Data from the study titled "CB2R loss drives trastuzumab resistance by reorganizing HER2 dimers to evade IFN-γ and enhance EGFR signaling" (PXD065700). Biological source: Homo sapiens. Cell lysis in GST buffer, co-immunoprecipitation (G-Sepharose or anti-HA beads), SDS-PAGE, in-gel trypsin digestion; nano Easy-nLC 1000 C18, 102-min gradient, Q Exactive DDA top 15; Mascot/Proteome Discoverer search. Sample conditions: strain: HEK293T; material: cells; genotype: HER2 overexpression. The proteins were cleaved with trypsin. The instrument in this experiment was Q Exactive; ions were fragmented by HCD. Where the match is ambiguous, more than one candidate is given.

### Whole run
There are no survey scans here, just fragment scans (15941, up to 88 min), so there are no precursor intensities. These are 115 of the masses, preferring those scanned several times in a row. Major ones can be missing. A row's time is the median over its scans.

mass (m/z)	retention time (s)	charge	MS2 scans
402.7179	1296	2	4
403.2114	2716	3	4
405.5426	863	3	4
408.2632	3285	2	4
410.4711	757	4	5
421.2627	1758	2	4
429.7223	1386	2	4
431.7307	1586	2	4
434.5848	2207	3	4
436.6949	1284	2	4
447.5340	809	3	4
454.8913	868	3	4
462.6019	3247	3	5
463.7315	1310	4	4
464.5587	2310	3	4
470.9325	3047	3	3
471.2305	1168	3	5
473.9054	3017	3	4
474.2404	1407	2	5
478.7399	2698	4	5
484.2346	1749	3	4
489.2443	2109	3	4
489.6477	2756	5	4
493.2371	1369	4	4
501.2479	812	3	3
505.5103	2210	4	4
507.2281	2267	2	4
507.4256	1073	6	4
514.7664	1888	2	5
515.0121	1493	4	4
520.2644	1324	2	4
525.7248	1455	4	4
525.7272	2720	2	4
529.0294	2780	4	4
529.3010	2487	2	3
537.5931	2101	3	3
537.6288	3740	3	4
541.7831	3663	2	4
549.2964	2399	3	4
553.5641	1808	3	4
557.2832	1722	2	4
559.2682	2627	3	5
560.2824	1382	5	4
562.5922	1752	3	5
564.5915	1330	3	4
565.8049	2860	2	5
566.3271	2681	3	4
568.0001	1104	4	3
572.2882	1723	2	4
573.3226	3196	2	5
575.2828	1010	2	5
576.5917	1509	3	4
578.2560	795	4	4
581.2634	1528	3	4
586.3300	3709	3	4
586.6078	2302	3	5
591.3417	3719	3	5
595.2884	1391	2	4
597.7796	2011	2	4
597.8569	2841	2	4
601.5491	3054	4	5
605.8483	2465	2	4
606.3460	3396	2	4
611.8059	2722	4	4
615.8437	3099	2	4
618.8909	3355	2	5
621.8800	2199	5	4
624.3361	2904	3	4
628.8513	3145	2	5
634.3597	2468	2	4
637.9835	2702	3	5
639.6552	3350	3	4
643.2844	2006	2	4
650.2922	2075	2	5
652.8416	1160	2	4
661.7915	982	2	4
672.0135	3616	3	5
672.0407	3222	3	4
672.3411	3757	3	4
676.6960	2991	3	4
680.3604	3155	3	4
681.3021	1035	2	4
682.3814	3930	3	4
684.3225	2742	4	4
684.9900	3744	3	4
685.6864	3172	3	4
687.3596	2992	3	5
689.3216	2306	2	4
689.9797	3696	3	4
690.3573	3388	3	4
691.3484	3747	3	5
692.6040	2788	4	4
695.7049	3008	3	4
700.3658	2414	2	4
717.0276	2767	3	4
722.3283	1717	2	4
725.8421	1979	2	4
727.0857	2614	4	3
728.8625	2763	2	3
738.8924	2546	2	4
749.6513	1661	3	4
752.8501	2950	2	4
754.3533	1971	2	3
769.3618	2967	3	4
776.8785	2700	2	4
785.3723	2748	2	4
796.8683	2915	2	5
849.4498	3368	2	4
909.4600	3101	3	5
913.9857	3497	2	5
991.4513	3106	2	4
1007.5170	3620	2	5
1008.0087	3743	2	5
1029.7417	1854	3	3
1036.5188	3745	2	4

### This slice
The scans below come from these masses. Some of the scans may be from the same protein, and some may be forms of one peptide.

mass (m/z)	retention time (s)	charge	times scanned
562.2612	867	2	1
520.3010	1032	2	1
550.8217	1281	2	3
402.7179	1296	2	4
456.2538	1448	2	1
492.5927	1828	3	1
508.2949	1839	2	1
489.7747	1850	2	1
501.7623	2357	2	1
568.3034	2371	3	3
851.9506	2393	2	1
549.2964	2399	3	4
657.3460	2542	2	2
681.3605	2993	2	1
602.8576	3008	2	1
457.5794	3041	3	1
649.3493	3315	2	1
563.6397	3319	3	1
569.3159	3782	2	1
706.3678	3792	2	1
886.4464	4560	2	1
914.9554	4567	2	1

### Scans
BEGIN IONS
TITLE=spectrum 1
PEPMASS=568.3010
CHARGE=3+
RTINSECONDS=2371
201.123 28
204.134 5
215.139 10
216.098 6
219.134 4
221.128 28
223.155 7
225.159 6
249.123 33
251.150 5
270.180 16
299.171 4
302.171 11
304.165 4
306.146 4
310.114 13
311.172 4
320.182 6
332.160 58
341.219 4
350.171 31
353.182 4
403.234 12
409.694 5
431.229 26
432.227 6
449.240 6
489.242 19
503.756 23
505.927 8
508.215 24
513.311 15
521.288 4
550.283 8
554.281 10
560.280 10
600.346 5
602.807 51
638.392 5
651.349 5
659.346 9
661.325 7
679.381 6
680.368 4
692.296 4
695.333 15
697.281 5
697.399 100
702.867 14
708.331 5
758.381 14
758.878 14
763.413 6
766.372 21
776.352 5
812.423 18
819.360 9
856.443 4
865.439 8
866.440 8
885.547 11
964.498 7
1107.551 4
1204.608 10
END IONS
Interpreted peaks: {"513.311": "y4", "600.346": "y5", "812.423": "y7", "1107.551": "y9", "554.281": "y9²⁺", "1204.608": "y10", "602.807": "y10²⁺", "659.346": "y11²⁺", "702.867": "y12²⁺", "299.171": "b3", "697.399": "b7", "503.756": "b9²⁺", "758.381": "y13-NH3²⁺", "679.381": "b7-H2O", "680.368": "b7-NH3", "508.215": "PTH[+57.0215]D internal", "692.296": "PTH[+57.0215]DPS internal", "758.878": "y13-NH3²⁺ M+1"}
Shortlist:
1) GLQSLPTH[+57.0215]DPSPLQR 75%
Source protein: Receptor tyrosine-protein kinase erbB-2 (ERBB2, P04626), if the peptide is right

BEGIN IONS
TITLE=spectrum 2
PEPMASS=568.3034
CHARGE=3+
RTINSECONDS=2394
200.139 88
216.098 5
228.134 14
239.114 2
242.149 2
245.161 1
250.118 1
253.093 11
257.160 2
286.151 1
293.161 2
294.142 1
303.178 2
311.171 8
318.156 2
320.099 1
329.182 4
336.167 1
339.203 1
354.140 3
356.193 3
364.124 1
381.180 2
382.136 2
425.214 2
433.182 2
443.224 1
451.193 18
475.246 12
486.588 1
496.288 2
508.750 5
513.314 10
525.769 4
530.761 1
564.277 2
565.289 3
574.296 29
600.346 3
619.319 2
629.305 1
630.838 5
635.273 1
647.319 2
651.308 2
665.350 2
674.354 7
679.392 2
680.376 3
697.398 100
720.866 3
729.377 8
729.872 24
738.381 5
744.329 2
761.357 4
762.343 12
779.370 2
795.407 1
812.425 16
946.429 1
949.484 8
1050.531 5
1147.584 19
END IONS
Interpreted peaks: {"303.178": "y2", "513.314": "y4", "257.160": "y4²⁺", "600.346": "y5", "697.398": "y6", "812.425": "y7", "949.484": "y8", "475.246": "y8²⁺", "1050.531": "y9", "525.769": "y9²⁺", "1147.584": "y10", "574.296": "y10²⁺", "630.838": "y11²⁺", "674.354": "y12²⁺", "738.381": "y13²⁺", "228.134": "b2", "356.193": "b3", "443.224": "b4", "286.151": "y2-NH3", "496.288": "y4-NH3", "679.392": "y6-H2O", "680.376": "y6-NH3", "565.289": "y10-H2O²⁺", "665.350": "y12-H2O²⁺", "729.377": "y13-H2O²⁺", "729.872": "y13-NH3²⁺", "425.214": "b4-H2O", "200.139": "a2", "216.098": "QS internal", "239.114": "TH internal", "242.149": "LQ internal", "253.093": "HD internal", "311.171": "LQS-H2O internal", "318.156": "PTH-H2O internal", "329.182": "LQS internal", "336.167": "PTH internal", "339.203": "PLQ internal", "354.140": "THD internal", "451.193": "PTHD internal", "635.273": "PTHDPS internal"}
Shortlist:
1) [+57.0215]-GLQSLPTHDPSPLQR 70%
Source protein: Receptor tyrosine-protein kinase erbB-2 (ERBB2, P04626), if the peptide is right

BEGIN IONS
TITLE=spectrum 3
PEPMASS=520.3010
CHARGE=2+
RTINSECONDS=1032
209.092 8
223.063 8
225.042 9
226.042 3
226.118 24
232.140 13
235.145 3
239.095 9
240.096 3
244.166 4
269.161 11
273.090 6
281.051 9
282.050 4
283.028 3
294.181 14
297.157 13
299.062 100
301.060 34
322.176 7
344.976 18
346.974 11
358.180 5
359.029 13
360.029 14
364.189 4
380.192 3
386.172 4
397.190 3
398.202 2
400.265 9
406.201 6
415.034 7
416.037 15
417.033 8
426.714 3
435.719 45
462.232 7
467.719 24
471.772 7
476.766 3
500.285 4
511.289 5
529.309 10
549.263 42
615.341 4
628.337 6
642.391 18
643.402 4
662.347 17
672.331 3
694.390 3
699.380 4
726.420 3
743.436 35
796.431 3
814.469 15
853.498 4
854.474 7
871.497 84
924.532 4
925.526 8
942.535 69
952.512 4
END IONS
Interpreted peaks: {"244.166": "y2", "400.265": "y3", "529.309": "y4", "642.391": "y5", "743.436": "y6", "814.469": "y7", "871.497": "y8", "942.535": "y9", "471.772": "y9²⁺", "226.118": "b3", "297.157": "b4", "398.202": "b5", "511.289": "b6", "796.431": "b8", "726.420": "y6-NH3", "853.498": "y8-H2O", "854.474": "y8-NH3", "924.532": "y9-H2O", "380.192": "b5-H2O", "269.161": "a4", "500.285": "TLER internal"}
Shortlist:
1) PAGATLERPK 99%
Source protein: Receptor tyrosine-protein kinase erbB-2 (ERBB2, P04626)

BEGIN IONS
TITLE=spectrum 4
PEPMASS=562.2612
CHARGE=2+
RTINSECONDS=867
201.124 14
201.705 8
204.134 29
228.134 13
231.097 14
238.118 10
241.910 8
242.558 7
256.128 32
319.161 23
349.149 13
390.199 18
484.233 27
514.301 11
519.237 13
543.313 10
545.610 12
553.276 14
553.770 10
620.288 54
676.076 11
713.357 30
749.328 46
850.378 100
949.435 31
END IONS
Interpreted peaks: {"204.134": "y2", "319.161": "y3", "390.199": "y4", "519.237": "y5", "620.288": "y6", "749.328": "y7", "850.378": "y8", "949.435": "y9", "256.128": "b3-H2O", "201.124": "VT internal", "231.097": "TE internal"}
Shortlist:
1) SSVTETEADGK 99%
Source protein: Cannabinoid receptor 2 (CNR2, P34972)

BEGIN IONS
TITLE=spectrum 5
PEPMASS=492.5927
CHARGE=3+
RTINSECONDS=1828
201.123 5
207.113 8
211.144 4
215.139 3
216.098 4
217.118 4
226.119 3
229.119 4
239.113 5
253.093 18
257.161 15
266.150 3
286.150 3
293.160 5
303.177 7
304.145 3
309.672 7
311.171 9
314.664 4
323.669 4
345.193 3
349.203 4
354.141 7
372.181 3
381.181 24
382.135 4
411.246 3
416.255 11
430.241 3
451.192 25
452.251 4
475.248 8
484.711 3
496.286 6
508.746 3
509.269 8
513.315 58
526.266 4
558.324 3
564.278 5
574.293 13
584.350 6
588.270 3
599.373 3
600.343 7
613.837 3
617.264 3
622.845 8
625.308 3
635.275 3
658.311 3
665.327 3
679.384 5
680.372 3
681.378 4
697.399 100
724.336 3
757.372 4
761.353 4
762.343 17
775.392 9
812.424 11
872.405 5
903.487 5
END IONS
Interpreted peaks: {"303.177": "y2", "513.315": "y4", "257.161": "y4²⁺", "600.343": "y5", "697.399": "y6", "349.203": "y6²⁺", "812.424": "y7", "475.248": "y8²⁺", "574.293": "y10²⁺", "216.098": "b2", "286.150": "y2-NH3", "496.286": "y4-NH3", "679.384": "y6-H2O", "680.372": "y6-NH3", "311.171": "b3-H2O", "509.269": "b5-H2O", "323.669": "b6-H2O²⁺", "761.353": "b7-H2O", "762.343": "b7-NH3", "381.181": "b7-H2O²⁺", "201.123": "SL internal", "211.144": "LP internal", "239.113": "TH internal", "253.093": "HD internal", "354.141": "THD internal", "451.192": "PTHD internal", "635.275": "PTHDPS internal"}
Shortlist:
1) QSLPTHDPSPLQR 99%
Source protein: Receptor tyrosine-protein kinase erbB-2 (ERBB2, P04626)

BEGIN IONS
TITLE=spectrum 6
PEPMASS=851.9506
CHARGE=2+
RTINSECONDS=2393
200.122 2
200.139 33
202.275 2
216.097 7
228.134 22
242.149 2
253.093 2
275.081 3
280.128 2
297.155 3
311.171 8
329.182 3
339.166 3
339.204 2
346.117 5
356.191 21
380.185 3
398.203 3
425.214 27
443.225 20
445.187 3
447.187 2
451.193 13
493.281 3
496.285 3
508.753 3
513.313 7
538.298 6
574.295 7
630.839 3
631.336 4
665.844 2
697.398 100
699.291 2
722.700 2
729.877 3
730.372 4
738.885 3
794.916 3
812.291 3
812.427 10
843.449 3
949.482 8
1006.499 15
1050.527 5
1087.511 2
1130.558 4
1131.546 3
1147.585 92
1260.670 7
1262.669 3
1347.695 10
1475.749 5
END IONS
Relative to scan 5, the neutral mass is about 227.13 Da heavier. The peaks in common include scan 5's y4, y6, y7 and y10²⁺. Shifted by that mass: that scan's b2 to 443.225 (b4 here).
Interpreted peaks: {"513.313": "y4", "697.398": "y6", "812.427": "y7", "949.482": "y8", "1050.527": "y9", "1147.585": "y10", "574.295": "y10²⁺", "1260.670": "y11", "630.839": "y11²⁺", "1347.695": "y12", "1475.749": "y13", "794.916": "y14²⁺", "228.134": "b2", "356.191": "b3", "443.225": "b4", "1006.499": "b9", "496.285": "y4-NH3", "398.203": "y7-NH3²⁺", "1130.558": "y10-NH3", "665.844": "y12-NH3²⁺", "729.877": "y13-NH3²⁺", "339.166": "b3-NH3", "425.214": "b4-H2O", "538.298": "b5-H2O", "200.139": "a2", "216.097": "QS internal", "242.149": "LQ internal", "253.093": "HD internal", "311.171": "LQS-H2O internal", "329.182": "LQS internal", "339.204": "PLQ internal", "451.193": "PTHD internal", "631.336": "y11²⁺ M+1", "730.372": "y13-NH3²⁺ M+1"}
Shortlist:
1) [+57.0215]-GLQSLPTHDPSPLQR 85%
Source protein: Receptor tyrosine-protein kinase erbB-2 (ERBB2, P04626)

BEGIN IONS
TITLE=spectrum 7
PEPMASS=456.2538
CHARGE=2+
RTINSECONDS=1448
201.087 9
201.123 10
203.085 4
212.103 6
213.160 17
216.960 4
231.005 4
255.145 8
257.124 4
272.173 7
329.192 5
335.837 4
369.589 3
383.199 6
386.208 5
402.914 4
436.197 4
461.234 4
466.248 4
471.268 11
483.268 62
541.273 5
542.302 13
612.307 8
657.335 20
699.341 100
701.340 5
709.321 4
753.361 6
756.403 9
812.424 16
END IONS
Interpreted peaks: {"272.173": "y2", "386.208": "y3", "483.268": "y4", "612.307": "y5", "699.341": "y6", "812.424": "y7", "213.160": "b2", "255.145": "y2-NH3", "466.248": "y4-NH3", "201.123": "LS internal", "212.103": "PN internal"}
Shortlist:
1) VLSEPNPR 99%
Source protein: Multifunctional protein CAD (CAD, P27708)

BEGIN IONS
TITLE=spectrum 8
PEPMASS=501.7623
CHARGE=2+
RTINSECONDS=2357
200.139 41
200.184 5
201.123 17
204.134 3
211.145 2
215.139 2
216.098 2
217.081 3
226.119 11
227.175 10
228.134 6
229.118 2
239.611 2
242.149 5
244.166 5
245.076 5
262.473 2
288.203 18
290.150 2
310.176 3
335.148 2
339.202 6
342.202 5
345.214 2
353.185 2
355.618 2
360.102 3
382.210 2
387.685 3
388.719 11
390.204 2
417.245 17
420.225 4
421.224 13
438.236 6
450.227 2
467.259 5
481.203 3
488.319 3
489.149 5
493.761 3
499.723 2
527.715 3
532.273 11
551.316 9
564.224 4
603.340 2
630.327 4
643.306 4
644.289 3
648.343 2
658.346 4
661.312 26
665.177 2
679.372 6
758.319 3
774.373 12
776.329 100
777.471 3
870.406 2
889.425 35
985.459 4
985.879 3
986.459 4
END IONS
Interpreted peaks: {"288.203": "y2", "417.245": "y3", "532.273": "y4", "661.312": "y5", "889.425": "y7", "227.175": "b2", "342.202": "b3", "643.306": "y5-H2O", "644.289": "y5-NH3", "201.123": "LD-CO internal", "217.081": "DE-CO internal", "229.118": "LD internal", "245.076": "DE internal", "360.102": "DED internal", "489.149": "DEDE internal"}
Shortlist:
1) LLDEDEIR 99%
Source protein: 17S U2 SnRNP complex component HTATSF1 (HTATSF1, O43719)

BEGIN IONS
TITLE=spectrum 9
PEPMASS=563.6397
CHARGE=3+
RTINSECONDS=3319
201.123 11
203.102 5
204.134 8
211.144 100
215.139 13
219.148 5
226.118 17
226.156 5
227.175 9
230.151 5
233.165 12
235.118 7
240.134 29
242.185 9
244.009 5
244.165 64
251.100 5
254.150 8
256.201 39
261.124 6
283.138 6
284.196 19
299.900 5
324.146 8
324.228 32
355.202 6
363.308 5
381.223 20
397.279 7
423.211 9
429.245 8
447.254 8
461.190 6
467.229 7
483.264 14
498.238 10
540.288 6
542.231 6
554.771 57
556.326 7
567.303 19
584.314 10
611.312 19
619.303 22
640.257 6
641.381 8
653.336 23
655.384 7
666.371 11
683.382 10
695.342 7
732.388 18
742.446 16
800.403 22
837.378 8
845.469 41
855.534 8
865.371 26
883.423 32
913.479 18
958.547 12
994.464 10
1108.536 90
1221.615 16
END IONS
Interpreted peaks: {"244.165": "y2", "381.223": "y3", "567.303": "y4", "666.371": "y5", "883.423": "y7", "1108.536": "y9", "554.771": "y9²⁺", "1221.615": "y10", "611.312": "y10²⁺", "226.156": "y2-H2O", "994.464": "y8-NH3", "240.134": "b3-H2O", "230.151": "a3", "283.138": "PQG internal", "324.228": "LPI internal", "423.211": "VWH internal"}
Shortlist:
1) GSLPILPQGC[+57.0215]VWHPK 99%
Source protein: WD repeat and coiled-coil-containing protein (WDCP, Q9H6R7)

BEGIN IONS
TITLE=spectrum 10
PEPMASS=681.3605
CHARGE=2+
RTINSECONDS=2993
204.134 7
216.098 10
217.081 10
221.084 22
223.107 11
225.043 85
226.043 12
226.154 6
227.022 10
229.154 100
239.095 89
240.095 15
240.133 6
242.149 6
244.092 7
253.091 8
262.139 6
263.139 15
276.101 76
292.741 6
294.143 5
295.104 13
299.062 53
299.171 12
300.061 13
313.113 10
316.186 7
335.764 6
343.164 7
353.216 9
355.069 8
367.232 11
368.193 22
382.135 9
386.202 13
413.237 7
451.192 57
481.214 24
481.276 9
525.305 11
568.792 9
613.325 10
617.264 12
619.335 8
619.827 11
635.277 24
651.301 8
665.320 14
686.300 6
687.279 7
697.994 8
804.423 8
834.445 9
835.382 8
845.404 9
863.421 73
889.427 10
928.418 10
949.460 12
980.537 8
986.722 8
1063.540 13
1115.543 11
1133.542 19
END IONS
Interpreted peaks: {"229.154": "y2", "316.186": "y3", "413.237": "y4", "665.320": "y6", "863.421": "y8", "1063.540": "y10", "299.171": "b3", "386.202": "b4", "834.445": "b8", "949.460": "b9", "1133.542": "b11", "845.404": "y8-H2O", "368.193": "b4-H2O", "481.276": "b5-H2O", "1115.543": "b11-H2O", "451.192": "PTHD internal", "635.277": "PTHDPS internal"}
Shortlist:
1) GLQSLPTHDPSPL 99%
Source protein: Receptor tyrosine-protein kinase erbB-2 (ERBB2, P04626)

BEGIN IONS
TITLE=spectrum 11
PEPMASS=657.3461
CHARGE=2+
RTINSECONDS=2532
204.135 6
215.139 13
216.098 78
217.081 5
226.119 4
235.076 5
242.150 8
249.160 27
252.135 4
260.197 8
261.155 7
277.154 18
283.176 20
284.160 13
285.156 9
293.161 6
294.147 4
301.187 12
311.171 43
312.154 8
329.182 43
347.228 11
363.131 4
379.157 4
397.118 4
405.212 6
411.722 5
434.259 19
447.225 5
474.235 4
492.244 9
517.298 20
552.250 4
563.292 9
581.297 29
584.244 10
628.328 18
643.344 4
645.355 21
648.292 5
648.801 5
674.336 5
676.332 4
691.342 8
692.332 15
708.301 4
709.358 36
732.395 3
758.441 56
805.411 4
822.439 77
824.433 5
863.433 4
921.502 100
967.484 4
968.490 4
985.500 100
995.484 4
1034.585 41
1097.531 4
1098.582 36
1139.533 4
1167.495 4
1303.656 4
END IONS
Interpreted peaks: {"260.197": "y2", "347.228": "y3", "434.259": "y4", "581.297": "y5", "709.358": "y6", "822.439": "y7", "411.722": "y7²⁺", "985.500": "y8", "1098.582": "y9", "216.098": "b2", "329.182": "b3", "492.244": "b4", "517.298": "y5-CH4SO", "563.292": "y5-H2O", "645.355": "y6-CH4SO", "691.342": "y6-H2O", "692.332": "y6-NH3", "758.441": "y7-CH4SO", "805.411": "y7-NH3", "921.502": "y8-CH4SO", "967.484": "y8-H2O", "1034.585": "y9-CH4SO", "311.171": "b3-H2O", "312.154": "b3-NH3", "474.235": "b4-H2O", "301.187": "a3", "215.139": "TL internal", "235.076": "M[+15.9949]S internal", "242.150": "LQ internal", "249.160": "LY-CO internal", "277.154": "LY internal", "363.131": "QM[+15.9949]S internal", "405.212": "YLQ internal", "552.250": "YLQM[+15.9949] internal", "968.490": "y8-H2O M+1"}
Shortlist:
1) NTLYLQM[+15.9949]SSLK 99%

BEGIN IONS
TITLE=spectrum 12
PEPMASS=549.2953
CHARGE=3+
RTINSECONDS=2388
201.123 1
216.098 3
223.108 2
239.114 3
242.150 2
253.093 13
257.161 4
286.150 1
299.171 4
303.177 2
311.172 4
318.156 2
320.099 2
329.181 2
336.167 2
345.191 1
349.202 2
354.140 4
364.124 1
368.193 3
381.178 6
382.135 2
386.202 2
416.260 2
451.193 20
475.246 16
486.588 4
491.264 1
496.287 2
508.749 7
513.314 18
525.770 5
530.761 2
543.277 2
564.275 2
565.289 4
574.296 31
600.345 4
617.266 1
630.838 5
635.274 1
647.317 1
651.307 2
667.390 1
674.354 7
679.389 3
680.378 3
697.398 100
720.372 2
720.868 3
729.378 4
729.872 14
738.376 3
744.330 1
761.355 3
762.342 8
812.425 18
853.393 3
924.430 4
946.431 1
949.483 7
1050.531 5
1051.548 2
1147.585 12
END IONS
Against scan 6, this peptide measures about 57.02 Da lighter. The peaks in common include scan 6's y4, y7, y9, y10, y10²⁺ and y11²⁺. Shifted by that mass: that scan's b3 to 299.171, b4 to 386.202.
Interpreted peaks: {"303.177": "y2", "416.260": "y3", "513.314": "y4", "257.161": "y4²⁺", "600.345": "y5", "349.202": "y6²⁺", "812.425": "y7", "1050.531": "y9", "525.770": "y9²⁺", "1147.585": "y10", "574.296": "y10²⁺", "630.838": "y11²⁺", "674.354": "y12²⁺", "738.376": "y13²⁺", "299.171": "b3", "386.202": "b4", "286.150": "y2-NH3", "496.287": "y4-NH3", "680.378": "y6-NH3", "565.289": "y10-H2O²⁺", "729.378": "y13-H2O²⁺", "729.872": "y13-NH3²⁺", "368.193": "b4-H2O", "201.123": "SL internal", "216.098": "QS internal", "239.114": "TH internal", "242.150": "LQ internal", "253.093": "HD internal", "311.172": "LQS-H2O internal", "318.156": "PTH-H2O internal", "329.181": "LQS internal", "336.167": "PTH internal", "354.140": "THD internal", "451.193": "PTHD internal", "635.274": "PTHDPS internal"}
Shortlist:
1) GLQSLPTHDPSPLQR 99%
Source protein: Receptor tyrosine-protein kinase erbB-2 (ERBB2, P04626)

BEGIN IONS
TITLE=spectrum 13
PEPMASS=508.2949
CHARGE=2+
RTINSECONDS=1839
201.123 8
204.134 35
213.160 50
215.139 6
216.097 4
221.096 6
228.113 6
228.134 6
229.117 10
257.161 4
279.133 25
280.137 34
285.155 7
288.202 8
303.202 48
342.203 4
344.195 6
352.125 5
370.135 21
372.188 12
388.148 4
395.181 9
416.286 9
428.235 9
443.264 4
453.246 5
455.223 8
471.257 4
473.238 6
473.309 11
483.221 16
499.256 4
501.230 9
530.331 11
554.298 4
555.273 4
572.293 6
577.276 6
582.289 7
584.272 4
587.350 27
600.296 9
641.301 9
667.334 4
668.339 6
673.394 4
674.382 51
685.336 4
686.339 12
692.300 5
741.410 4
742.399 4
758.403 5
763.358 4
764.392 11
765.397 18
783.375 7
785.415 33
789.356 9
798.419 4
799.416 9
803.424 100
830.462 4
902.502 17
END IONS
Interpreted peaks: {"674.382": "y5", "803.424": "y6", "902.502": "y7", "213.160": "b2", "342.203": "b3", "785.415": "y6-H2O"}
Shortlist:
1) IVEEERLK 90%
Source protein: Bromodomain adjacent to zinc finger domain protein 1A (BAZ1A, Q9NRL2)

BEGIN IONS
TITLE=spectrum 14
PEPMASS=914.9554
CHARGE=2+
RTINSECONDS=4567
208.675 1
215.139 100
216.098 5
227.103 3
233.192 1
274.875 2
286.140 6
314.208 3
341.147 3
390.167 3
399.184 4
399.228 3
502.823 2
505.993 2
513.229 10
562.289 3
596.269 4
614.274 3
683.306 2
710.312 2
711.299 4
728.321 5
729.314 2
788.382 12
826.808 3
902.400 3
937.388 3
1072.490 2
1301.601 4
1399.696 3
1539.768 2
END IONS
Interpreted peaks: {"215.139": "y2", "314.208": "y3", "216.098": "b2", "614.274": "b6", "728.321": "b7", "596.269": "b6-H2O", "710.312": "b7-H2O", "711.299": "b7-NH3", "937.388": "b9-NH3", "227.103": "PE internal", "286.140": "GLD internal", "341.147": "ENP internal", "390.167": "PEY internal", "513.229": "PTAEN internal"}
Shortlist:
1) [+57.0215]-GTPTAENPEYLGLDVPV 35%
Source protein: Receptor tyrosine-protein kinase erbB-2 (ERBB2, P04626), if the peptide is right

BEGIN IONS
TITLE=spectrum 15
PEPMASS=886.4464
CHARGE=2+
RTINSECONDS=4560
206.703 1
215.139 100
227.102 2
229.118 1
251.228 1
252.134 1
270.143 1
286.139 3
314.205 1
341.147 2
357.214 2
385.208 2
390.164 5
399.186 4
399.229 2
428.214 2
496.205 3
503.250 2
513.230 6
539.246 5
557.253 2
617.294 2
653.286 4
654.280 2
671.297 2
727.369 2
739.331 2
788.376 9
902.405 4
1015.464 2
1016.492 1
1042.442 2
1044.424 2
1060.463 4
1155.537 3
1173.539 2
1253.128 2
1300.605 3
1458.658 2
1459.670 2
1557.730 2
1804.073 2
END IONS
Interpreted peaks: {"215.139": "y2", "314.205": "y3", "428.214": "b5", "557.253": "b6", "671.297": "b7", "1060.463": "b10", "1173.539": "b11", "1458.658": "b14", "1557.730": "b15", "539.246": "b6-H2O", "653.286": "b7-H2O", "654.280": "b7-NH3", "1042.442": "b10-H2O", "1155.537": "b11-H2O", "227.102": "PE internal", "229.118": "LD internal", "252.134": "PTA-H2O internal", "270.143": "PTA internal", "286.139": "GLD internal", "341.147": "ENP internal", "385.208": "GLDV internal", "390.164": "PEY internal", "399.186": "PTAE internal", "503.250": "PEYL internal", "513.230": "PTAEN internal", "1459.670": "b14 M+1"}
Shortlist:
1) GTPTAENPEYLGLDVPV 90%
Source protein: Receptor tyrosine-protein kinase erbB-2 (ERBB2, P04626)

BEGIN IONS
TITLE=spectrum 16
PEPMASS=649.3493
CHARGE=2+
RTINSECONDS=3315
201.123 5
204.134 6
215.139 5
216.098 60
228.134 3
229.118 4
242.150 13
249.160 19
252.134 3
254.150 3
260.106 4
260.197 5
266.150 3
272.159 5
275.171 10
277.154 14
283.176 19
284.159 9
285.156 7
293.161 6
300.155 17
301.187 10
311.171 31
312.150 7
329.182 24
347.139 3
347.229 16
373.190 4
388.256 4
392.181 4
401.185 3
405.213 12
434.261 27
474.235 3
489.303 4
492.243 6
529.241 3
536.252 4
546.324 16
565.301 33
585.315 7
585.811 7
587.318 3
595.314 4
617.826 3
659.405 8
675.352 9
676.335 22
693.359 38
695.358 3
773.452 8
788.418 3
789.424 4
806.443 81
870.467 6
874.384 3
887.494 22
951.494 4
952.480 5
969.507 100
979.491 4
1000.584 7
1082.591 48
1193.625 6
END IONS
Relative to scan 11, this peptide measures about 15.99 Da lighter. Recurring here: scan 11's b2, b3, b4, y2, y3 and y4. Shifted by that mass: scan 11's y5 to 565.301, y6 to 693.359, y7 to 806.443, y8 to 969.507, y9 to 1082.591.
Interpreted peaks: {"260.197": "y2", "347.229": "y3", "434.261": "y4", "565.301": "y5", "693.359": "y6", "806.443": "y7", "969.507": "y8", "1082.591": "y9", "216.098": "b2", "329.182": "b3", "492.243": "b4", "675.352": "y6-H2O", "676.335": "y6-NH3", "789.424": "y7-NH3", "951.494": "y8-H2O", "952.480": "y8-NH3", "311.171": "b3-H2O", "474.235": "b4-H2O", "587.318": "b5-H2O", "301.187": "a3", "201.123": "SL internal", "215.139": "TL internal", "242.150": "LQ internal", "249.160": "LY-CO internal", "260.106": "QM internal", "277.154": "LY internal", "347.139": "QMS internal", "373.190": "LQM internal", "405.213": "YLQ internal", "536.252": "YLQM internal"}
Shortlist:
1) NTLYLQMSSLK 99%

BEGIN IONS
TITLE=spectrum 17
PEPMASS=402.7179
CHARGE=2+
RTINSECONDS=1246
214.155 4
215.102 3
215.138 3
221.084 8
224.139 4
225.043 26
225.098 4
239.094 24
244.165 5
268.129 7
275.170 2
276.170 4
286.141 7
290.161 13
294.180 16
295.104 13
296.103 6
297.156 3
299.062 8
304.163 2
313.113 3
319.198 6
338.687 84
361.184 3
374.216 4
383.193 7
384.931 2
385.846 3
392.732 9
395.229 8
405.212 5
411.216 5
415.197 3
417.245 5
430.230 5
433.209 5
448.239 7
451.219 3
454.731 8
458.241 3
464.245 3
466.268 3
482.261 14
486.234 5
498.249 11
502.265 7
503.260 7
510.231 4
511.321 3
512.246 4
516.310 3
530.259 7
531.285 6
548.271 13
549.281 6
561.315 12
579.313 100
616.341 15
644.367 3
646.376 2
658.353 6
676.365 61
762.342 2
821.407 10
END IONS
Interpreted peaks: {"294.180": "y2", "395.229": "y3", "482.261": "y4", "579.313": "y5", "290.161": "y5²⁺", "676.365": "y6", "338.687": "y6²⁺", "276.170": "y2-H2O", "464.245": "y4-H2O", "658.353": "y6-H2O", "268.129": "PST-H2O internal", "286.141": "PST internal", "383.193": "PPST internal", "433.209": "PSTF internal", "530.259": "PPSTF internal"}
Shortlist:
1) GAPPSTFK 99%
Source protein: Receptor tyrosine-protein kinase erbB-2 (ERBB2, P04626)

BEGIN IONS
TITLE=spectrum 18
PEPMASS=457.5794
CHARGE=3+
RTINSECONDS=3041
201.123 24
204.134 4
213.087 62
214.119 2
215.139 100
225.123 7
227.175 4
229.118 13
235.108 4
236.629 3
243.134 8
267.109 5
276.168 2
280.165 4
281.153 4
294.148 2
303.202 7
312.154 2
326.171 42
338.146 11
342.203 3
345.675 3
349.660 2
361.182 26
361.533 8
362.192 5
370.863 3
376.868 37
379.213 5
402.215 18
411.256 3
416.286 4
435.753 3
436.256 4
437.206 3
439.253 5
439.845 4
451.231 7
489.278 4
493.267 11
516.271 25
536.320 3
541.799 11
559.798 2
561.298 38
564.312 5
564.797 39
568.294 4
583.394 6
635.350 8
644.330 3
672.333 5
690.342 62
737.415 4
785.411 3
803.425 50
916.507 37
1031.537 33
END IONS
Interpreted peaks: {"561.298": "y4", "281.153": "y4²⁺", "690.342": "y5", "345.675": "y5²⁺", "803.425": "y6", "402.215": "y6²⁺", "213.087": "b2", "326.171": "b3", "439.253": "b4", "568.294": "b5", "672.333": "y5-H2O", "785.411": "y6-H2O"}
Shortlist:
1) [-17.0265]-QTILELEEEKR 99%
Source protein: Filamin A-interacting protein 1-like (FILIP1L, Q4L180)

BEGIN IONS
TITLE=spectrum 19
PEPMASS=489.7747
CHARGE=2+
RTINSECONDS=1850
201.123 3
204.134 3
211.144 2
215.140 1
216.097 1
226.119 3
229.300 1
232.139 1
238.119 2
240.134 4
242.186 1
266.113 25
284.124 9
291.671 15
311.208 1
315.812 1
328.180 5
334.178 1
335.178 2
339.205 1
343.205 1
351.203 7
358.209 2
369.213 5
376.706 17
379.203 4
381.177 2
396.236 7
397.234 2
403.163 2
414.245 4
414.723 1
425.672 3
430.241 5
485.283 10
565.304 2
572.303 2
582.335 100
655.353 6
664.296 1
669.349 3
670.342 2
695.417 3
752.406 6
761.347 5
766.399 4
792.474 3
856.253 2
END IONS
Interpreted peaks: {"343.205": "y3", "414.245": "y4", "485.283": "y5", "582.335": "y6", "291.671": "y6²⁺", "695.417": "y7", "792.474": "y8", "284.124": "b3", "565.304": "b6", "396.236": "y4-H2O", "266.113": "b3-H2O", "211.144": "PL internal", "240.134": "PAA internal"}
Shortlist:
1) EGPLPAARPA 99%
Source protein: Receptor tyrosine-protein kinase erbB-2 (ERBB2, P04626)

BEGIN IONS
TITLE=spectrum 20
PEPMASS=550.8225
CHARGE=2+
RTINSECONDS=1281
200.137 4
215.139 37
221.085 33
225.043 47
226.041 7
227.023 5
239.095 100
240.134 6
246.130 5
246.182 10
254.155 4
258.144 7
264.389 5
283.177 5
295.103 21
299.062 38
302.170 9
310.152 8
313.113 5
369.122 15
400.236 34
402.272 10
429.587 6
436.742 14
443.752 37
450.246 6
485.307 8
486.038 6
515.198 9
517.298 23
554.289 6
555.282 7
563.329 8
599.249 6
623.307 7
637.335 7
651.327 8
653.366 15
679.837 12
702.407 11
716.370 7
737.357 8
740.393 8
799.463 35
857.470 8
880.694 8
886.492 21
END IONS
Interpreted peaks: {"246.182": "y2", "402.272": "y4", "517.298": "y5", "702.407": "y7", "799.463": "y8", "400.236": "y8²⁺", "886.492": "y9", "443.752": "y9²⁺", "215.139": "b2", "302.170": "b3", "283.177": "PGK internal", "554.289": "PGKN[+0.9840]GV internal"}
Shortlist:
1) TLSPGKN[+0.9840]GVVK 98%
Source protein: Receptor tyrosine-protein kinase erbB-2 (ERBB2, P04626)

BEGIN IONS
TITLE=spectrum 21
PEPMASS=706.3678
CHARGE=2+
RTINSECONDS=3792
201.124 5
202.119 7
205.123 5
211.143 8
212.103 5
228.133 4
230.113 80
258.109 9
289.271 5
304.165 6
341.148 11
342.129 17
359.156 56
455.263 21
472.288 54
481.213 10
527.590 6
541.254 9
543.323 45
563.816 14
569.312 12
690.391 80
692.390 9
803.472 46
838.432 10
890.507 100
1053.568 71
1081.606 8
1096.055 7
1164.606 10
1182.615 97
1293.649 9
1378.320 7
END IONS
Interpreted peaks: {"472.288": "y4", "543.323": "y5", "690.391": "y6", "803.472": "y7", "890.507": "y8", "1053.568": "y9", "1182.615": "y10", "230.113": "b2", "359.156": "b3", "455.263": "y4-NH3", "1164.606": "y10-H2O", "1293.649": "y11-NH3", "212.103": "b2-H2O", "341.148": "b3-H2O", "342.129": "b3-NH3", "202.119": "a2", "201.124": "SI internal", "211.143": "PL internal", "258.109": "QE internal"}
Shortlist:
1) TQEYSIFAPLSR 99%
Source protein: Low-density lipoprotein receptor-related protein 10 (LRP10, Q7Z4F1)

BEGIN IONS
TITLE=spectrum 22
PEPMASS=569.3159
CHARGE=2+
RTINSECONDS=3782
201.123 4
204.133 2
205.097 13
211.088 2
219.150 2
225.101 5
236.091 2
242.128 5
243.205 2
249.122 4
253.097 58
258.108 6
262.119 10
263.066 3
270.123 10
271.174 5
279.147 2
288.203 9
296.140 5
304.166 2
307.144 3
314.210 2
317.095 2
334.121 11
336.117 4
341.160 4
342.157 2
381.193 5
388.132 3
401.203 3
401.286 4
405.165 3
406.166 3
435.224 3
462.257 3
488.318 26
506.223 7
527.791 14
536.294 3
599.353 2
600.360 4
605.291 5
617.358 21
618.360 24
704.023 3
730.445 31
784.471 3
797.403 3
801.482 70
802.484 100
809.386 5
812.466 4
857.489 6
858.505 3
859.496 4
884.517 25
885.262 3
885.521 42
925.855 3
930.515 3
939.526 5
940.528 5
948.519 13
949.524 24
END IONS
Interpreted peaks: {"288.203": "y2", "401.286": "y3", "885.521": "y7", "253.097": "b2", "271.174": "y2-NH3", "225.101": "a2"}
Shortlist:
1) DHISHFILR 75%
Source protein: DNA primase large subunit (PRIM2, P49643), if the peptide is right

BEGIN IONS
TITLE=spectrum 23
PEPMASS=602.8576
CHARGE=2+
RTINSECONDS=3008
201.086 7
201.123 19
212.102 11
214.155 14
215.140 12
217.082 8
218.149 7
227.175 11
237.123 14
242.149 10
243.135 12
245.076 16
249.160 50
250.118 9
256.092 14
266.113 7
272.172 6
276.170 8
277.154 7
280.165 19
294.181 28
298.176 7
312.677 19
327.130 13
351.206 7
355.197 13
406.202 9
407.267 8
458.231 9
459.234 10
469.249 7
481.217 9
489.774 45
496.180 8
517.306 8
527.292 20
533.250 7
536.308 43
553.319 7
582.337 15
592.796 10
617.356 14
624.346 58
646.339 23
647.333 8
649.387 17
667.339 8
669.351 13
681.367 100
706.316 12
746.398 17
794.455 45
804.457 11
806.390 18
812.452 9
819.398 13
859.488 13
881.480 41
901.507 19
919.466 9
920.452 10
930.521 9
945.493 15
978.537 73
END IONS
Interpreted peaks: {"276.170": "y2", "527.292": "y5", "624.346": "y6", "312.677": "y6²⁺", "681.367": "y7", "794.455": "y8", "881.480": "y9", "978.537": "y10", "489.774": "y10²⁺", "227.175": "b2", "280.165": "LPS-H2O internal", "298.176": "LPS internal", "355.197": "PSLG internal"}
Shortlist:
1) LLPSLGPPGPTR 99%
Source protein: Low-density lipoprotein receptor-related protein 10 (LRP10, Q7Z4F1)

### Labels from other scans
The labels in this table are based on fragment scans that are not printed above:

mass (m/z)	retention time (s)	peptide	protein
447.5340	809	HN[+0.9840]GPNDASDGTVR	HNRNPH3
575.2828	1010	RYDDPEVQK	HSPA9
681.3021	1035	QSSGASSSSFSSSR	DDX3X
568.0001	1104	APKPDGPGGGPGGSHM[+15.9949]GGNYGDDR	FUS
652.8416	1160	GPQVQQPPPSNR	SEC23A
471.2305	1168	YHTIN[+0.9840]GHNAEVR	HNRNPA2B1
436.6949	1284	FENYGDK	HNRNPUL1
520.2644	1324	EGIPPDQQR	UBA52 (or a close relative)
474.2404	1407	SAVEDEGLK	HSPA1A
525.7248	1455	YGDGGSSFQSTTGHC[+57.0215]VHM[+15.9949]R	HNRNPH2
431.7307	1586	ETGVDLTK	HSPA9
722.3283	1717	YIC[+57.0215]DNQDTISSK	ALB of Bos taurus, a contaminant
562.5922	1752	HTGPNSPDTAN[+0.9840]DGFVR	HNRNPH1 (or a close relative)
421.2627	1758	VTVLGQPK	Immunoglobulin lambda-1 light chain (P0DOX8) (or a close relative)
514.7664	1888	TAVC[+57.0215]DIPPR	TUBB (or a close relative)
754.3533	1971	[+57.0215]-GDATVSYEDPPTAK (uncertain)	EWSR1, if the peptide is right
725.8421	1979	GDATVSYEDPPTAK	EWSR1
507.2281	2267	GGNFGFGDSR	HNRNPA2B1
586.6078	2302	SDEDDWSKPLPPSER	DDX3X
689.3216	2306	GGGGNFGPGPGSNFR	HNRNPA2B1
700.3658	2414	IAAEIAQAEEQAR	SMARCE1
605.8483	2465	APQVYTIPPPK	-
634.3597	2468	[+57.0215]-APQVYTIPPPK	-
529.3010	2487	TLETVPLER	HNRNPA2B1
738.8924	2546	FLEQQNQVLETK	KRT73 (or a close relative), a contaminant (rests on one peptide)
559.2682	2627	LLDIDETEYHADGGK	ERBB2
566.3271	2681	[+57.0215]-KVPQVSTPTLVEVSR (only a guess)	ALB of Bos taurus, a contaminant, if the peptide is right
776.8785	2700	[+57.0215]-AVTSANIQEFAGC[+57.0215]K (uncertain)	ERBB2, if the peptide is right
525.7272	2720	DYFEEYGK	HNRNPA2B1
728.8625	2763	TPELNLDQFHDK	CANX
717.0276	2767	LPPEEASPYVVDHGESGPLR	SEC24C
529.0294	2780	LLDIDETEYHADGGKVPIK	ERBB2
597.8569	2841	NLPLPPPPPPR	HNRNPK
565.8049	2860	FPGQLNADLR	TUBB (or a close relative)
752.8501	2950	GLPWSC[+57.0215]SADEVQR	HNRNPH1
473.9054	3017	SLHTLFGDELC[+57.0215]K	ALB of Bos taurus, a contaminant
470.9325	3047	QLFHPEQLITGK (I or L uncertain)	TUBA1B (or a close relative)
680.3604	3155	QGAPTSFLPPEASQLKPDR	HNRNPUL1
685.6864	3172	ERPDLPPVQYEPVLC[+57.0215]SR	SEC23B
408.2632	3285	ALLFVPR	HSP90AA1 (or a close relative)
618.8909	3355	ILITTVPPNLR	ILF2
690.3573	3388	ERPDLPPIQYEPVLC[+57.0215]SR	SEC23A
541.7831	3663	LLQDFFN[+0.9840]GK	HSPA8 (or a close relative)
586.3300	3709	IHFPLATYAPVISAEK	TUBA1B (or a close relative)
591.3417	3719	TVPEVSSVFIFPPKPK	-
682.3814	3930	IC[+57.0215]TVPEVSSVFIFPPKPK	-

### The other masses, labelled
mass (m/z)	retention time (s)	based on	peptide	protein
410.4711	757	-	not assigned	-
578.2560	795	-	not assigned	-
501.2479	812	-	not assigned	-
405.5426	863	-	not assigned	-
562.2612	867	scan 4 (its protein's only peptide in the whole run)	SSVTETEADGK	CNR2 (rests on one peptide)
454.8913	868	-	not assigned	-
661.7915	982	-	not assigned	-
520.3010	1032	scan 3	PAGATLERPK	ERBB2
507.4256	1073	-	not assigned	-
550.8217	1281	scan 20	TLSPGKN[+0.9840]GVVK	ERBB2
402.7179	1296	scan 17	GAPPSTFK	ERBB2
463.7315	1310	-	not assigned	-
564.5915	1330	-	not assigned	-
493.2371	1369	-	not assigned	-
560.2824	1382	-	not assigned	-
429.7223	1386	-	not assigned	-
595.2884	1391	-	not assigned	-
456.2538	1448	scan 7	VLSEPNPR	CAD
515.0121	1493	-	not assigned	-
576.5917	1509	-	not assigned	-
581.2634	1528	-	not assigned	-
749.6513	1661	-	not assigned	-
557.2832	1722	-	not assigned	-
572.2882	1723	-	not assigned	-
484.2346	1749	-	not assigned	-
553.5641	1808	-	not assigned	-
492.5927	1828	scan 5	QSLPTHDPSPLQR	ERBB2
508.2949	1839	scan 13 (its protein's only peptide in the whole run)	IVEEERLK	BAZ1A (rests on one peptide)
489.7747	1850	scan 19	EGPLPAARPA	ERBB2
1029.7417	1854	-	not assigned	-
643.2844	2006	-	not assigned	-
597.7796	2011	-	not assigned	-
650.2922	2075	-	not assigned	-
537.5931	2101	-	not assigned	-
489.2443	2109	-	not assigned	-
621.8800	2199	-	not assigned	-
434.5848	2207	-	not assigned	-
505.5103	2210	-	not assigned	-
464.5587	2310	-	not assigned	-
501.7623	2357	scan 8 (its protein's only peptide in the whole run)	LLDEDEIR	HTATSF1 (rests on one peptide)
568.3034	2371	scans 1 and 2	GLQSLPTH[+57.0215]DPSPLQR (uncertain)	ERBB2, if the peptide is right
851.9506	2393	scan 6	[+57.0215]-GLQSLPTHDPSPLQR	ERBB2
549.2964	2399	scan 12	GLQSLPTHDPSPLQR	ERBB2
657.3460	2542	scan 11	NTLYLQM[+15.9949]SSLK	-
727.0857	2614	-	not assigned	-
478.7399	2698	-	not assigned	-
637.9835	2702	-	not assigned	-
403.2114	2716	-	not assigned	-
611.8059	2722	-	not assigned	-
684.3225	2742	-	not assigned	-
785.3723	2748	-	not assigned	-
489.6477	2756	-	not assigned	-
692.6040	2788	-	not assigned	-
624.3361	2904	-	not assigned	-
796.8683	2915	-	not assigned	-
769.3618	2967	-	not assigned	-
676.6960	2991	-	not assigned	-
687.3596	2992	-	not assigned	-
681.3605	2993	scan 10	GLQSLPTHDPSPL	ERBB2
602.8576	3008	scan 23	LLPSLGPPGPTR	LRP10
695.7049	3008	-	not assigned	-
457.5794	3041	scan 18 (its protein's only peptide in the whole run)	[-17.0265]-QTILELEEEKR	FILIP1L (rests on one peptide)
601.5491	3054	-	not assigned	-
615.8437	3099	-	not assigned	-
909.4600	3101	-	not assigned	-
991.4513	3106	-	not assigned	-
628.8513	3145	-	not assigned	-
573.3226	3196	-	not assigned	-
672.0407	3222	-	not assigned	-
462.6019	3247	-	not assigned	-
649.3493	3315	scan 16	NTLYLQMSSLK	-
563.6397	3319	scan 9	GSLPILPQGC[+57.0215]VWHPK	WDCP
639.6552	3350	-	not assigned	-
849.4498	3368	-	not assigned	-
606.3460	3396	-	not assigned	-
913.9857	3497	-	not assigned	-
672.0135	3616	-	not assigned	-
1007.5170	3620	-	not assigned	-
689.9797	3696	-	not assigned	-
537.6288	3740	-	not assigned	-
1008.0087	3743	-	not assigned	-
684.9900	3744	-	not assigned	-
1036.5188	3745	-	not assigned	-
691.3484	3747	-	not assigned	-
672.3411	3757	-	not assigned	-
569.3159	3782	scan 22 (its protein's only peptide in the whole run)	DHISHFILR (uncertain)	PRIM2, if the peptide is right (rests on one peptide)
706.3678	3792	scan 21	TQEYSIFAPLSR	LRP10
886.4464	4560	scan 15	GTPTAENPEYLGLDVPV	ERBB2
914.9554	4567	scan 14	[+57.0215]-GTPTAENPEYLGLDVPV (only a guess)	ERBB2, if the peptide is right

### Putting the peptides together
- Scans 3, 5, 6, 10, 12, 15, 17, 19 and 20: 8 peptides of Receptor tyrosine-protein kinase erbB-2 (ERBB2, P04626). These scans cover residues 1097-1111, 1154-1182 and 1231-1255 of its 1255 residues. Scans 1, 2 and 14 may belong here too.
- Scans 21 and 23: 2 peptides of Low-density lipoprotein receptor-related protein 10 (LRP10, Q7Z4F1). These scans cover residues 471-482 and 662-673 of its 713 residues.